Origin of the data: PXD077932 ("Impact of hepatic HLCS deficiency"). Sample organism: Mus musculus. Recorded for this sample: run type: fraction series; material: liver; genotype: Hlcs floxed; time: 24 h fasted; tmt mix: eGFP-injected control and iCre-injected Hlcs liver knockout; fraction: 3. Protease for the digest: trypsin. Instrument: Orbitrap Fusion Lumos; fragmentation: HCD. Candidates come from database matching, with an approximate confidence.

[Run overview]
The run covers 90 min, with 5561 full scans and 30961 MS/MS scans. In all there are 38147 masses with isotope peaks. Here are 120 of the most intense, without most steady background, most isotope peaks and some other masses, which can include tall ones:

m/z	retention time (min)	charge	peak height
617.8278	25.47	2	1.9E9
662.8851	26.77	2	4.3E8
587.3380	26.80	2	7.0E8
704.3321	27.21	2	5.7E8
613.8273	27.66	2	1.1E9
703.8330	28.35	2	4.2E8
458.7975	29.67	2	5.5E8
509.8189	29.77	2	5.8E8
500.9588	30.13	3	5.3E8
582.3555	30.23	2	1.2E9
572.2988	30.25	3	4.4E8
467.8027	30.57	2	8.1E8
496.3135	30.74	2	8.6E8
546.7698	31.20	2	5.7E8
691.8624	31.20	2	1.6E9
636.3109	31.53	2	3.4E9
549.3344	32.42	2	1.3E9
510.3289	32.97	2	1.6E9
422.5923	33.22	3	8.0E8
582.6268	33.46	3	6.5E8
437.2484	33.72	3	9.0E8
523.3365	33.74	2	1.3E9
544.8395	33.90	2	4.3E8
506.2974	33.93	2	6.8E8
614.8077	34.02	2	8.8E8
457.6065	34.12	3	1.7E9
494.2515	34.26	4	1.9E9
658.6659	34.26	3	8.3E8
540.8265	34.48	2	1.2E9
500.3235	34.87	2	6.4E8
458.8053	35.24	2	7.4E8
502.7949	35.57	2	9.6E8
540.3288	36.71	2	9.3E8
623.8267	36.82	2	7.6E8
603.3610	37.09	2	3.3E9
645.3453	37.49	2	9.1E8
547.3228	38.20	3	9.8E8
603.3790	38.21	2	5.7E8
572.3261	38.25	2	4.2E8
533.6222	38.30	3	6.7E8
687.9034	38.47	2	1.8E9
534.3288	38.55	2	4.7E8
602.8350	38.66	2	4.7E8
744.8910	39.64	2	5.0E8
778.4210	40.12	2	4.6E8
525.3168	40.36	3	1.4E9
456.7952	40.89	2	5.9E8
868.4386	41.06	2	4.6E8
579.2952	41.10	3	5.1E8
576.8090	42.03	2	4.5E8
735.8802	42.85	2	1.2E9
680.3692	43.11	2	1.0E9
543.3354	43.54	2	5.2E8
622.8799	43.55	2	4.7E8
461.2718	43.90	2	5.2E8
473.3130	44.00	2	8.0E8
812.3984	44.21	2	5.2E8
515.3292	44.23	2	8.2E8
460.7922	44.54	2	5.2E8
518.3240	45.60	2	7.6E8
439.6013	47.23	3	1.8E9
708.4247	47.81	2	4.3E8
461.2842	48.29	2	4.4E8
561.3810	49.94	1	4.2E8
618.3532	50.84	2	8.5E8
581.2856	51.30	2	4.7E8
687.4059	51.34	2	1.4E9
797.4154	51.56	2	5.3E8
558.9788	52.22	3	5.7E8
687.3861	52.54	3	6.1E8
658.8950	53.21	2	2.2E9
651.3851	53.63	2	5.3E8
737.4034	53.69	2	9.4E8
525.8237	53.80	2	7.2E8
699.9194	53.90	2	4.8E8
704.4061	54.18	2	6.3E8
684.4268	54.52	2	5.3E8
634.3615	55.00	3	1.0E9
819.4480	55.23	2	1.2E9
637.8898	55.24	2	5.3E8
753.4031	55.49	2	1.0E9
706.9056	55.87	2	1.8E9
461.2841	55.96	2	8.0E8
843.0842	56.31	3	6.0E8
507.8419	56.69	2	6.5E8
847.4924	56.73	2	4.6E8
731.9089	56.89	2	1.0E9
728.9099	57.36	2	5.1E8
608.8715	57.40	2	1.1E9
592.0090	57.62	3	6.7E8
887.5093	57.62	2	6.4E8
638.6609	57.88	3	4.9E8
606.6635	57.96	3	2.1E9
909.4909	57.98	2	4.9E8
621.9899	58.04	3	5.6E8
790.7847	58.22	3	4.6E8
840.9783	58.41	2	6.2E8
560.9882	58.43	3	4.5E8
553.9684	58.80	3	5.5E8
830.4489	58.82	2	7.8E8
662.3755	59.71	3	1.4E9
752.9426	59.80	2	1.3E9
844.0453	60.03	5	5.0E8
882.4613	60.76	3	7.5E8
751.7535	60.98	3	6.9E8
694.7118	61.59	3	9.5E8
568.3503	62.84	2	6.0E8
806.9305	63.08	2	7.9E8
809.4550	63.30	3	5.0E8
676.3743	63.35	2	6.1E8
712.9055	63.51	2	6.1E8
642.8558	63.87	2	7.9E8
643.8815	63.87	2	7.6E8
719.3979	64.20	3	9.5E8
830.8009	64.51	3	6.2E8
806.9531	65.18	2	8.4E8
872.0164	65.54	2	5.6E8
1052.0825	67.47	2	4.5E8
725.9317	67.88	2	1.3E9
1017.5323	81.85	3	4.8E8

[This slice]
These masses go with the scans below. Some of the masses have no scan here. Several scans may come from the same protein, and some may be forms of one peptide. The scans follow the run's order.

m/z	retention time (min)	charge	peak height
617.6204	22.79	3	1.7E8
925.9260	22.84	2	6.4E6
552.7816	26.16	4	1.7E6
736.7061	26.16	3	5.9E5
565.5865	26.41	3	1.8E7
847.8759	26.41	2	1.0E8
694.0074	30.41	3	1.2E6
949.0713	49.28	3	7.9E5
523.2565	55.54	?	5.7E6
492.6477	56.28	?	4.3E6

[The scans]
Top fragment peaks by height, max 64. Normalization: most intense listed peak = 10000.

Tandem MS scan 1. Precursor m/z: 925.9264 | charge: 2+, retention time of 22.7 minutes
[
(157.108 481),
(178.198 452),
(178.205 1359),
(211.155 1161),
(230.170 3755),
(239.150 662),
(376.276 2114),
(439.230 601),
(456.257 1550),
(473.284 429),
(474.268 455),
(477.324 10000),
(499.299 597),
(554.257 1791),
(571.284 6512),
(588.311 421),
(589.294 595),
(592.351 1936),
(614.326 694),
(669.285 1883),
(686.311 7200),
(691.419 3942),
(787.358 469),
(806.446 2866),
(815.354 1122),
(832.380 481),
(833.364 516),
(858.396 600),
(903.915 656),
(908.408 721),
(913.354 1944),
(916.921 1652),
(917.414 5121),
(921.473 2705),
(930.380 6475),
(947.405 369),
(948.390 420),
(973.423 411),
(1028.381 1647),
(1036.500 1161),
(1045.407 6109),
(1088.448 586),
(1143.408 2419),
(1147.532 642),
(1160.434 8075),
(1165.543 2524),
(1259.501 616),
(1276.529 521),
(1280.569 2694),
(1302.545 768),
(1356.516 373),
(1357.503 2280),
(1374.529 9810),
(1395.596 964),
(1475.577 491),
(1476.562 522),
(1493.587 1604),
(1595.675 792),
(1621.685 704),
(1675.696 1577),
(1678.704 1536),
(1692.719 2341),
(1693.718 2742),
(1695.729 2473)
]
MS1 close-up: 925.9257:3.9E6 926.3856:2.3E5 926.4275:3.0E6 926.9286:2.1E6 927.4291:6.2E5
Peak labels: [(477.324, "y2"), (1374.529, "b12"), (1160.434, "b10"), (686.311, "b6"), (571.284, "b5"), (930.380, "b8"), (1045.407, "b9"), (917.414, "parent-NH3(2+)"), (691.419, "y4"), (230.170, "whole tag"), (806.446, "y5"), (921.473, "y6"), (1280.569, "y9"), (1165.543, "y8"), (1143.408, "b10-NH3"), (1357.503, "b12-NH3"), (376.276, "y1"), (913.354, "b8-NH3"), (592.351, "y3"), (669.285, "b6-NH3"), (554.257, "b5-NH3"), (916.921, "parent-H2O(2+)"), (1028.381, "b9-NH3"), (456.257, "b4"), (1036.500, "y7"), (815.354, "b7"), (1395.596, "y10"), (1595.675, "y12"), (239.150, "b2-NH3"), (1147.532, "y8-H2O"), (1259.501, "b11"), (439.230, "b4-NH3"), (1475.577, "b13"), (787.358, "a7"), (1356.516, "b12-H2O")]
Match: RVAEDDEDDDVDTK(+229.16) 0.99
From: Prothymosin alpha (Ptma, P26350)

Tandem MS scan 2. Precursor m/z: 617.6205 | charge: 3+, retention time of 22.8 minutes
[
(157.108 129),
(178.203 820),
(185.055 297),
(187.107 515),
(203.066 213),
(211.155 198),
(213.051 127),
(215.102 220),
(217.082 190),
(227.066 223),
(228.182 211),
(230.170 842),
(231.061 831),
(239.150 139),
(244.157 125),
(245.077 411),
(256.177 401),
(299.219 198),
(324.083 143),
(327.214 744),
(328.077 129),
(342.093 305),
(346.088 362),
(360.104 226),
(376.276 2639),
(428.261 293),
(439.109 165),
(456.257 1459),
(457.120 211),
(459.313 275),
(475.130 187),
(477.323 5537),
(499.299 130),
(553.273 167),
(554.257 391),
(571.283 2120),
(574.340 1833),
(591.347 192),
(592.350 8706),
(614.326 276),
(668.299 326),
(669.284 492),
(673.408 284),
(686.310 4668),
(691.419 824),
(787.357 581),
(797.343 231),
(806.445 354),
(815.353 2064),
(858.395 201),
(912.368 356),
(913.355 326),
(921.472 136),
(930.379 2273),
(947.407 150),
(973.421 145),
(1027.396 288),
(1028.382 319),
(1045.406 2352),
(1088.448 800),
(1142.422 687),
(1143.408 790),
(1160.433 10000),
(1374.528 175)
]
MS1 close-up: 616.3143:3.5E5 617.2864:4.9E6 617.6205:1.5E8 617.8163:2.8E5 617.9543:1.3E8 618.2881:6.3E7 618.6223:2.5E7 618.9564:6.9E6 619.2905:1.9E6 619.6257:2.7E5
The same neutral mass as scan 1, in a different charge state and at about the same time. The peaks in common include that scan's b10, b12, y1, y2, y3, y4, y5 and y6.
Peak labels: [(1160.433, "b10"), (592.350, "y3"), (477.323, "y2"), (686.310, "b6"), (376.276, "y1"), (1045.406, "b9"), (930.379, "b8"), (571.283, "b5"), (815.353, "b7"), (574.340, "y3-H2O"), (456.257, "b4"), (230.170, "whole tag"), (231.061, "DD internal"), (691.419, "y4"), (1143.408, "b10-NH3"), (327.214, "b3"), (1142.422, "b10-H2O"), (787.357, "a7"), (187.107, "DV-CO internal"), (669.284, "b6-NH3"), (245.077, "ED internal"), (256.177, "b2"), (554.257, "b5-NH3"), (346.088, "DDD internal"), (912.368, "b8-H2O"), (806.445, "y5"), (668.299, "b6-H2O"), (913.355, "b8-NH3"), (1028.382, "b9-NH3"), (342.093, "EDD-H2O internal"), (428.261, "a4"), (1027.396, "b9-H2O"), (673.408, "y4-H2O"), (459.313, "y2-H2O"), (797.343, "b7-H2O"), (360.104, "EDD internal"), (227.066, "ED-H2O internal"), (215.102, "DV internal"), (203.066, "DD-CO internal"), (228.182, "a2"), (299.219, "a3"), (217.082, "DT internal"), (475.130, "DDED internal"), (1374.528, "b12"), (553.273, "b5-H2O"), (239.150, "b2-NH3"), (921.472, "y6")]
Match: RVAEDDEDDDVDTK(+229.16) 0.99
From: Prothymosin alpha (Ptma, P26350)

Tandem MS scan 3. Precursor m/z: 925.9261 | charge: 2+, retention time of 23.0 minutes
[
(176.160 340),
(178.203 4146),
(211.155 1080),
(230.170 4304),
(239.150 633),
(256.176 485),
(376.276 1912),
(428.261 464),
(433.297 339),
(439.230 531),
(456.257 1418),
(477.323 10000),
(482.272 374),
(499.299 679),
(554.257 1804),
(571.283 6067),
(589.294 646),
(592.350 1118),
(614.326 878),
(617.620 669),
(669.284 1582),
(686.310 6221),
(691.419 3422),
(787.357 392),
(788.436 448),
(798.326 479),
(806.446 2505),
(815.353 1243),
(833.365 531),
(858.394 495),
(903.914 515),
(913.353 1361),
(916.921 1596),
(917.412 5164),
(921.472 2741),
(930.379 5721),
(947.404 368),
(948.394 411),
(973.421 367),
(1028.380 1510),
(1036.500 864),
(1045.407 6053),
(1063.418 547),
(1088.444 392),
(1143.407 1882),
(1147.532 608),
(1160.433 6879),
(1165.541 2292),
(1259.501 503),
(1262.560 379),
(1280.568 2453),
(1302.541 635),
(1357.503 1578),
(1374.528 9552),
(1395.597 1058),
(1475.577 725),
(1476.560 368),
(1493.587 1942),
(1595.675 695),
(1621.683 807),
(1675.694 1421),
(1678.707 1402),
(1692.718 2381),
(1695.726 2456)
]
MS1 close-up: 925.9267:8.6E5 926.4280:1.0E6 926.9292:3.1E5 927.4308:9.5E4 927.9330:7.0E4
Same precursor as scan 1 and at about the same time. Recurring here: scan 1's y4, y5, y6, y7, y8, y9, y10 and y12.
Peak labels: [(477.323, "y2"), (1374.528, "b12"), (1160.433, "b10"), (686.310, "b6"), (571.283, "b5"), (1045.407, "b9"), (930.379, "b8"), (917.412, "parent-NH3(2+)"), (230.170, "whole tag"), (691.419, "y4"), (921.472, "y6"), (806.446, "y5"), (1280.568, "y9"), (1165.541, "y8"), (376.276, "y1"), (1143.407, "b10-NH3"), (554.257, "b5-NH3"), (916.921, "parent-H2O(2+)"), (669.284, "b6-NH3"), (1357.503, "b12-NH3"), (1028.380, "b9-NH3"), (456.257, "b4"), (913.353, "b8-NH3"), (815.353, "b7"), (592.350, "y3"), (1395.597, "y10"), (1036.500, "y7"), (1475.577, "b13"), (1595.675, "y12"), (239.150, "b2-NH3"), (1147.532, "y8-H2O"), (439.230, "b4-NH3"), (1259.501, "b11"), (256.176, "b2"), (428.261, "a4"), (788.436, "y5-H2O"), (787.357, "a7"), (1262.560, "y9-H2O")]
Match: RVAEDDEDDDVDTK(+229.16) 0.99
From: Prothymosin alpha (Ptma, P26350)

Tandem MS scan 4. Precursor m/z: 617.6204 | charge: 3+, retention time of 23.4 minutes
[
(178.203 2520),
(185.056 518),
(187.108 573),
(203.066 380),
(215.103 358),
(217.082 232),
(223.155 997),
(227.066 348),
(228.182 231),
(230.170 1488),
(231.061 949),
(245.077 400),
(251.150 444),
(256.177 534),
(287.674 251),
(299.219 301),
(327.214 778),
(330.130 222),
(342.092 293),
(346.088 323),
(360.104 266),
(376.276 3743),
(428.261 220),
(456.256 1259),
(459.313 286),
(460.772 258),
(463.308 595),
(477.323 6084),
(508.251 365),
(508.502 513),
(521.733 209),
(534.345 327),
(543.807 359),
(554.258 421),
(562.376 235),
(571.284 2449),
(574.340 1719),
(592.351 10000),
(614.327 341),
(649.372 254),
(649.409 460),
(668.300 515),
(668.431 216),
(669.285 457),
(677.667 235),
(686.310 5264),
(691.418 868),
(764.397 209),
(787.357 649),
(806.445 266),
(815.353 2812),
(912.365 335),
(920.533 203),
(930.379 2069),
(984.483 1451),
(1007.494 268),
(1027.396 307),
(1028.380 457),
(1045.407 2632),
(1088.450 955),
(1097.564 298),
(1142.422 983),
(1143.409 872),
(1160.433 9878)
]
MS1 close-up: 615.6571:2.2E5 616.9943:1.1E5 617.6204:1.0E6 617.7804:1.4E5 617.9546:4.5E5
The same precursor as scan 2. The peaks in common include that scan's b8, b9, b10, y1, y2, y3, y4 and y5.
Peak labels: [(592.351, "y3"), (1160.433, "b10"), (477.323, "y2"), (686.310, "b6"), (376.276, "y1"), (815.353, "b7"), (1045.407, "b9"), (571.284, "b5"), (930.379, "b8"), (574.340, "y3-H2O"), (230.170, "whole tag"), (456.256, "b4"), (1142.422, "b10-H2O"), (231.061, "DD internal"), (1143.409, "b10-NH3"), (691.418, "y4"), (327.214, "b3"), (787.357, "a7"), (187.108, "DV-CO internal"), (256.177, "b2"), (668.300, "b6-H2O"), (669.285, "b6-NH3"), (1028.380, "b9-NH3"), (554.258, "b5-NH3"), (245.077, "ED internal"), (203.066, "DD-CO internal"), (215.103, "DV internal"), (227.066, "ED-H2O internal"), (912.365, "b8-H2O"), (346.088, "DDD internal"), (1027.396, "b9-H2O"), (299.219, "a3"), (342.092, "EDD-H2O internal"), (459.313, "y2-H2O"), (360.104, "EDD internal"), (806.445, "y5"), (287.674, "y3-H2O(2+)"), (217.082, "DT internal"), (228.182, "a2"), (330.130, "DDV internal"), (428.261, "a4")]
Match: RVAEDDEDDDVDTK(+229.16) 0.99
From: Prothymosin alpha (Ptma, P26350)

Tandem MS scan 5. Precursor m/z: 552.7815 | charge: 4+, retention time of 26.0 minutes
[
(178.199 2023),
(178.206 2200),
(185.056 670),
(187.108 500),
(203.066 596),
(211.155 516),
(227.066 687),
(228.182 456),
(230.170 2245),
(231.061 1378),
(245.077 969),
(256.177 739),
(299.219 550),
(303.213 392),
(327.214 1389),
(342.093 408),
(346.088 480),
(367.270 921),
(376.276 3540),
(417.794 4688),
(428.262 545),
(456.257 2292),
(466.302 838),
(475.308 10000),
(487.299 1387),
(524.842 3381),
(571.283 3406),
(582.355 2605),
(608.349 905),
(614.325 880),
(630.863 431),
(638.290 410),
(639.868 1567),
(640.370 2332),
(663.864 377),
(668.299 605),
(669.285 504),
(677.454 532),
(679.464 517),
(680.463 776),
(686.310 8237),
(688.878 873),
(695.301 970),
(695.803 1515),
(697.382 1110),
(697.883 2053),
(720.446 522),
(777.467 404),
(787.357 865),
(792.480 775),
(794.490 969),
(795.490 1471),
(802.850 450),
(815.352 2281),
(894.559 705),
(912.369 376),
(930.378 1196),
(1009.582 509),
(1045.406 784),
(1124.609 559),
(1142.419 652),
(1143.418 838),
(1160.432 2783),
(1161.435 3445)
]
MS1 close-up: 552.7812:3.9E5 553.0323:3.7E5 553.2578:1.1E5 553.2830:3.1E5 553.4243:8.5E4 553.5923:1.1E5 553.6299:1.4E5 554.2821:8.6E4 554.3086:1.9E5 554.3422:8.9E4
Compared with scan 2, this peptide measures about 357.26 Da heavier. Recurring here: that scan's b4, b5, b6, b7, b8, b9, b10 and y1.
Peak labels: [(475.308, "y4(2+)"), (686.310, "b6"), (417.794, "y3(2+)"), (376.276, "y1"), (1161.435, "b10 iso1"), (571.283, "b5"), (524.842, "y5(2+)"), (1160.432, "b10"), (582.355, "y6(2+)"), (640.370, "y7(2+) iso1"), (456.257, "b4"), (815.352, "b7"), (230.170, "whole tag"), (639.868, "y7(2+)"), (327.214, "b3"), (231.061, "DD internal"), (930.378, "b8"), (697.382, "y8(2+)"), (245.077, "ED internal"), (367.270, "y2(2+)"), (787.357, "a7"), (466.302, "y4-H2O(2+)"), (1143.418, "b10-H2O iso1"), (1045.406, "b9"), (256.177, "b2"), (227.066, "ED-H2O internal"), (1142.419, "b10-H2O"), (668.299, "b6-H2O"), (203.066, "DD-CO internal"), (299.219, "a3"), (428.262, "a4"), (669.285, "b6-NH3"), (346.088, "DDD internal"), (228.182, "a2"), (630.863, "y7-H2O(2+)"), (912.369, "b8-H2O")]
Match: RVAEDDEDDDVDTK(+229.16)K(+229.16) 0.99
From: Prothymosin alpha (Ptma, P26350)

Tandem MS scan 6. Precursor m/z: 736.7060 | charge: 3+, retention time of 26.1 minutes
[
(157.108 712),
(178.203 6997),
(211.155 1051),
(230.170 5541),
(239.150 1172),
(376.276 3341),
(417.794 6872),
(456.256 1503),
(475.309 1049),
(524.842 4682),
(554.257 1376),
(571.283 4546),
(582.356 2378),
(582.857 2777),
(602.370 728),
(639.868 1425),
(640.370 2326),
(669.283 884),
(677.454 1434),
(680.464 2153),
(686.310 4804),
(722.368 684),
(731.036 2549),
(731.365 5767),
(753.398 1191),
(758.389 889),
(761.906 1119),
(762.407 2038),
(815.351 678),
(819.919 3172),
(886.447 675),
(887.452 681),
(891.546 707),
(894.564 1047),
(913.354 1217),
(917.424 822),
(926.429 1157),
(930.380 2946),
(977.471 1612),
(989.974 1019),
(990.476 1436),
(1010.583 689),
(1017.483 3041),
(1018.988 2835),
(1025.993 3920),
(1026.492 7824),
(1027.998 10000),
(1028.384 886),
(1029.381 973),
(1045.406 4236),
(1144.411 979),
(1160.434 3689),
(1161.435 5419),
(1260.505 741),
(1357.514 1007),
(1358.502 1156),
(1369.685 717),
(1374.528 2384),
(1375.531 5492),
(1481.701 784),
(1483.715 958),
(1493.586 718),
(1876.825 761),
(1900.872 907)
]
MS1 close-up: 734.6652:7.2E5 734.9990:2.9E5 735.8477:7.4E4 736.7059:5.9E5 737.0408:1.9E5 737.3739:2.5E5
The same neutral mass as scan 5, in a different charge state and at about the same time. Shared peaks include scan 5's b9, b10, y1, y3(2+), y4(2+), y5(2+), y6(2+) and y7(2+).
Peak labels: [(417.794, "y3(2+)"), (731.365, "parent-NH3(3+) iso1"), (230.170, "whole tag"), (686.310, "b6"), (524.842, "y5(2+)"), (571.283, "b5"), (1045.406, "b9"), (1160.434, "b10"), (376.276, "y1"), (930.380, "b8"), (582.857, "y6(2+) iso1"), (731.036, "parent-NH3(3+)"), (1374.528, "b12"), (582.356, "y6(2+)"), (762.407, "y9(2+) iso1"), (456.256, "b4"), (639.868, "y7(2+)"), (554.257, "b5-NH3"), (913.354, "b8-NH3"), (239.150, "b2-NH3"), (761.906, "y9(2+)"), (475.309, "y4(2+)"), (1357.514, "b12-NH3"), (1029.381, "b9-NH3 iso1"), (1028.384, "b9-NH3"), (669.283, "b6-NH3"), (815.351, "b7")]
Match: RVAEDDEDDDVDTK(+229.16)K(+229.16) 0.99
From: Prothymosin alpha (Ptma, P26350)

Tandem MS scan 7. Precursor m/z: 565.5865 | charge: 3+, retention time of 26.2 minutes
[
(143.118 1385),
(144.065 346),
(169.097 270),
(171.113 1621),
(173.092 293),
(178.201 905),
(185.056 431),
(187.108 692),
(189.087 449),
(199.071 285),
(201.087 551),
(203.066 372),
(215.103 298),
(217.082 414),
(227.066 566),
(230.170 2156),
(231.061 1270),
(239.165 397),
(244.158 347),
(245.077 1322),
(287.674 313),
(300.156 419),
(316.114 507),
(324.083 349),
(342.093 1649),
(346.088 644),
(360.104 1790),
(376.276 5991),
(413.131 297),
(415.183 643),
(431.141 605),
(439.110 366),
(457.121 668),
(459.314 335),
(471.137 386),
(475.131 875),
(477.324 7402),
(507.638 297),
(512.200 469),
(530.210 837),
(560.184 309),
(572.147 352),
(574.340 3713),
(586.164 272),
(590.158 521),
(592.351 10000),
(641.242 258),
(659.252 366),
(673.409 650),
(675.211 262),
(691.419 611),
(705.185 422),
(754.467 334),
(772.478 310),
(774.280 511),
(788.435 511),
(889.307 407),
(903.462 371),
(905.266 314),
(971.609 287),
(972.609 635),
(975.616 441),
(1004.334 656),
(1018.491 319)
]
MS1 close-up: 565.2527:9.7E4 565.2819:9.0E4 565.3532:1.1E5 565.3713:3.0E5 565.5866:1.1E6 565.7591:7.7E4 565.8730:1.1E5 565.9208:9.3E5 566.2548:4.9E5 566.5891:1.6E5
Compared with scan 3, this peptide measures about 156.10 Da lighter. Shared peaks include that scan's y1, y2, y3 and y4. Moved by the same mass: that scan's b4 to 300.156 (b3 here), b5 to 415.183 (b4 here), b6 to 530.210 (b5 here), b7 to 659.252 (b6 here), b8 to 774.280 (b7 here).
Peak labels: [(592.351, "y3"), (477.324, "y2"), (376.276, "y1"), (574.340, "y3-H2O"), (230.170, "whole tag"), (360.104, "EDD internal"), (342.093, "EDD-H2O internal"), (171.113, "b2"), (143.118, "a2"), (245.077, "ED internal"), (231.061, "DD internal"), (475.131, "DDED internal"), (530.210, "b5"), (187.108, "DV-CO internal"), (1004.334, "b9"), (673.409, "y4-H2O"), (346.088, "DDD internal"), (415.183, "b4"), (691.419, "y4"), (431.141, "AEDD internal"), (227.066, "ED-H2O internal"), (201.087, "AE internal"), (774.280, "b7"), (788.435, "y5-H2O"), (316.114, "AED internal"), (512.200, "b5-H2O"), (189.087, "DT-CO internal"), (300.156, "b3"), (217.082, "DT internal"), (889.307, "b8"), (239.165, "y2(2+)"), (203.066, "DD-CO internal"), (903.462, "y6-H2O"), (659.252, "b6"), (459.314, "y2-H2O"), (1018.491, "y7-H2O"), (287.674, "y3-H2O(2+)"), (215.103, "DV internal"), (173.092, "AE-CO internal"), (199.071, "DT-H2O internal"), (641.242, "b6-H2O")]
Match: VAEDDEDDDVDTK(+229.16) 0.99
From: Prothymosin alpha (Ptma, P26350)

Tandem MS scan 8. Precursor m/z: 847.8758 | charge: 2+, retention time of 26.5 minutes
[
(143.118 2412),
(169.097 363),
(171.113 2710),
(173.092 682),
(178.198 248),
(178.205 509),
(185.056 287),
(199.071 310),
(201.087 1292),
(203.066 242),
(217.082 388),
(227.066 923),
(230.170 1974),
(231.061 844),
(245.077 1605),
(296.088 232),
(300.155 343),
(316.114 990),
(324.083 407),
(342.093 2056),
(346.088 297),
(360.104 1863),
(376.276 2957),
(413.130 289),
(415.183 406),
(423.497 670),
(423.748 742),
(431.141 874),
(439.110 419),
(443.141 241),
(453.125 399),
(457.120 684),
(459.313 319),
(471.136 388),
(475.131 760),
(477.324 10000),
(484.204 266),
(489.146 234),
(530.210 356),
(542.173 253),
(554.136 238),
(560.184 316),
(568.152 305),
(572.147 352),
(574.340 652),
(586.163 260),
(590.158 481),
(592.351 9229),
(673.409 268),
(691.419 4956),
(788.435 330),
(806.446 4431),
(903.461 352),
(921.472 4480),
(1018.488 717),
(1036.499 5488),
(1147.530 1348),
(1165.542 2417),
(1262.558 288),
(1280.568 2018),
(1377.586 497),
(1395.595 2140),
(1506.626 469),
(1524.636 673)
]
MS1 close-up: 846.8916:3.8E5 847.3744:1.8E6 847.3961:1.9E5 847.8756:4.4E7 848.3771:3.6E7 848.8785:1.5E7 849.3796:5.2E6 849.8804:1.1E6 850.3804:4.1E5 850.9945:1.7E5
The same neutral mass as scan 7, at another charge and at about the same time. Shared peaks include scan 7's b2, b3, b4, b5, y1, y2, y3 and y4.
Peak labels: [(477.324, "y2"), (592.351, "y3"), (1036.499, "y7"), (691.419, "y4"), (921.472, "y6"), (806.446, "y5"), (376.276, "y1"), (171.113, "b2"), (1165.542, "y8"), (143.118, "a2"), (1395.595, "y10"), (342.093, "EDD-H2O internal"), (1280.568, "y9"), (230.170, "whole tag"), (360.104, "EDD internal"), (245.077, "ED internal"), (1147.530, "y8-H2O"), (201.087, "AE internal"), (316.114, "AED internal"), (227.066, "ED-H2O internal"), (431.141, "AEDD internal"), (231.061, "DD internal"), (475.131, "DDED internal"), (1018.488, "y7-H2O"), (173.092, "AE-CO internal"), (1524.636, "y11"), (574.340, "y3-H2O"), (1377.586, "y10-H2O"), (1506.626, "y11-H2O"), (415.183, "b4"), (217.082, "DT internal"), (530.210, "b5"), (903.461, "y6-H2O"), (300.155, "b3"), (788.435, "y5-H2O"), (459.313, "y2-H2O"), (199.071, "DT-H2O internal"), (346.088, "DDD internal"), (1262.558, "y9-H2O"), (673.409, "y4-H2O"), (203.066, "DD-CO internal"), (489.146, "EDDE internal")]
Match: VAEDDEDDDVDTK(+229.16) 0.99
From: Prothymosin alpha (Ptma, P26350)

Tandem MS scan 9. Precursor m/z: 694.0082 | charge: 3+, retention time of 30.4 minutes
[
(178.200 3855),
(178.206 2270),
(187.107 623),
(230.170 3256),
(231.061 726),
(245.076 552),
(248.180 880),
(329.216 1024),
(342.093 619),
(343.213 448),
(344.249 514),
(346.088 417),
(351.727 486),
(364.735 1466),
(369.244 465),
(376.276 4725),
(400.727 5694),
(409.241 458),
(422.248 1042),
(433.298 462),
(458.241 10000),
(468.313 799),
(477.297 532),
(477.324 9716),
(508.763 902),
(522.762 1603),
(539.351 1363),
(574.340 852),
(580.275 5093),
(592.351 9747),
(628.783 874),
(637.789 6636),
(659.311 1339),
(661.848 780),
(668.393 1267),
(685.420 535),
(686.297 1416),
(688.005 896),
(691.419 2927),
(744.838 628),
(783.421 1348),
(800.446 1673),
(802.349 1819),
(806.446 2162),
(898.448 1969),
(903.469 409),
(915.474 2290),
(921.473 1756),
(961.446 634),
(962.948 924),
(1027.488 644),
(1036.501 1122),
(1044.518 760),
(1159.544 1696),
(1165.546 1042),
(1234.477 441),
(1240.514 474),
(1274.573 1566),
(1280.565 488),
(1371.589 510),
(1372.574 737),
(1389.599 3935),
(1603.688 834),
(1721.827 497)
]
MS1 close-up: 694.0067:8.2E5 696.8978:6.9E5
Compared with scan 2, the neutral mass is about 229.16 Da heavier. Shared peaks include scan 2's y1, y2, y3, y4, y5 and y6. Shifted by that mass: that scan's b4 to 685.420, b5 to 800.446, b6 to 915.474, b7 to 1044.518, b8 to 1159.544.
Peak labels: [(458.241, "b6(2+)"), (592.351, "y3"), (477.324, "y2"), (637.789, "b9(2+)"), (400.727, "b5(2+)"), (580.275, "b8(2+)"), (376.276, "y1"), (1389.599, "b10"), (230.170, "whole tag"), (691.419, "y4"), (915.474, "b6"), (806.446, "y5"), (898.448, "b6-NH3"), (802.349, "b12(2+)"), (921.473, "y6"), (1159.544, "b8"), (800.446, "b5"), (522.762, "b7(2+)"), (1274.573, "b9"), (686.297, "b10-H2O(2+)"), (539.351, "b3-NH3"), (783.421, "b5-NH3"), (668.393, "b4-NH3"), (1036.501, "y7"), (1165.546, "y8"), (688.005, "parent-H2O(3+)"), (628.783, "b9-H2O(2+)"), (574.340, "y3-H2O"), (1603.688, "b12"), (468.313, "b2-NH3"), (1044.518, "b7"), (1372.574, "b10-NH3"), (231.061, "DD internal"), (1027.488, "b7-NH3"), (744.838, "b11(2+)"), (245.076, "ED internal"), (685.420, "b4"), (1371.589, "b10-H2O"), (1280.565, "y9"), (343.213, "b4(2+)"), (346.088, "DDD internal"), (903.469, "y6-H2O")]
Match: (+229.16)-RVAEDDEDDDVDTK(+229.16) 0.99
From: Prothymosin alpha (Ptma, P26350)

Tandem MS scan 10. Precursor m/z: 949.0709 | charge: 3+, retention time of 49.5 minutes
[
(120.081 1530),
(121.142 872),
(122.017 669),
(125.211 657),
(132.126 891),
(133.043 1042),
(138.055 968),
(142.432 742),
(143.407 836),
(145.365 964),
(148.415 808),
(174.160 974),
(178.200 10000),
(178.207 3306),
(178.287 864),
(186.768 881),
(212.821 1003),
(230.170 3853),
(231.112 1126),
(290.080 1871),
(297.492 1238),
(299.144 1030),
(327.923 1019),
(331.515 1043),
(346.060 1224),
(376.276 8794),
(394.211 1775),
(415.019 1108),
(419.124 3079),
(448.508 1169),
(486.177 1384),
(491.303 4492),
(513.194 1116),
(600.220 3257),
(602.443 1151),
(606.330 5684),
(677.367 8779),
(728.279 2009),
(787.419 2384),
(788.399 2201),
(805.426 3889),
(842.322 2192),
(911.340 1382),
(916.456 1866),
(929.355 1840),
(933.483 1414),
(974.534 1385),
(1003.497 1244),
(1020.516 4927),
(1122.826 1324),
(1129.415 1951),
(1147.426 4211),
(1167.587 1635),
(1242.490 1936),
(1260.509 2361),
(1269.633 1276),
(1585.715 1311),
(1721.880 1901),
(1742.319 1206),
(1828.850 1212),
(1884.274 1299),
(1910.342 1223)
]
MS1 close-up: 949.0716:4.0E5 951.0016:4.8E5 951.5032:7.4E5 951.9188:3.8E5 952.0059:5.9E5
Peak labels: [(376.276, "y1"), (677.367, "y4"), (606.330, "y3"), (1020.516, "y7"), (491.303, "y2"), (1147.426, "b10"), (805.426, "y5"), (230.170, "whole tag"), (600.220, "b5"), (419.124, "C(+57.02)EE internal"), (787.419, "y5-H2O"), (1260.509, "b11"), (788.399, "y5-NH3"), (842.322, "b7"), (728.279, "b6"), (1129.415, "b10-H2O"), (1242.490, "b11-H2O"), (290.080, "C(+57.02)E internal"), (916.456, "y6-NH3"), (929.355, "b8"), (394.211, "y5-H2O(2+)"), (1167.587, "y8"), (120.081, "imm F"), (933.483, "y6"), (486.177, "b4"), (911.340, "b8-H2O"), (1585.715, "y11"), (1003.497, "y7-NH3"), (133.043, "imm C(cam)")]
Match: STC(+57.02)HNQNSMSIC(+57.02)EEFSQQADDK(+229.16) 0.99
From: Pregnancy zone protein (Pzp, Q61838)

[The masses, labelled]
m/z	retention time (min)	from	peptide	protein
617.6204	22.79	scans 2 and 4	RVAEDDEDDDVDTK(+229.16)	Ptma
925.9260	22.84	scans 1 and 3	RVAEDDEDDDVDTK(+229.16)	Ptma
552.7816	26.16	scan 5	RVAEDDEDDDVDTK(+229.16)K(+229.16)	Ptma
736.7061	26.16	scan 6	RVAEDDEDDDVDTK(+229.16)K(+229.16)	Ptma
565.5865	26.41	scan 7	VAEDDEDDDVDTK(+229.16)	Ptma
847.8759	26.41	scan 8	VAEDDEDDDVDTK(+229.16)	Ptma
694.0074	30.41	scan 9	(+229.16)-RVAEDDEDDDVDTK(+229.16)	Ptma
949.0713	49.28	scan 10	STC(+57.02)HNQNSMSIC(+57.02)EEFSQQADDK(+229.16)	Pzp
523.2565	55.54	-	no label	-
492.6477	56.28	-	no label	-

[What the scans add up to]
- Scans 1, 2, 3, 4, 5, 6, 7, 8 and 9: 3 peptides of Prothymosin alpha (Ptma, P26350). These scans cover residues 90-104 of its 111 residues.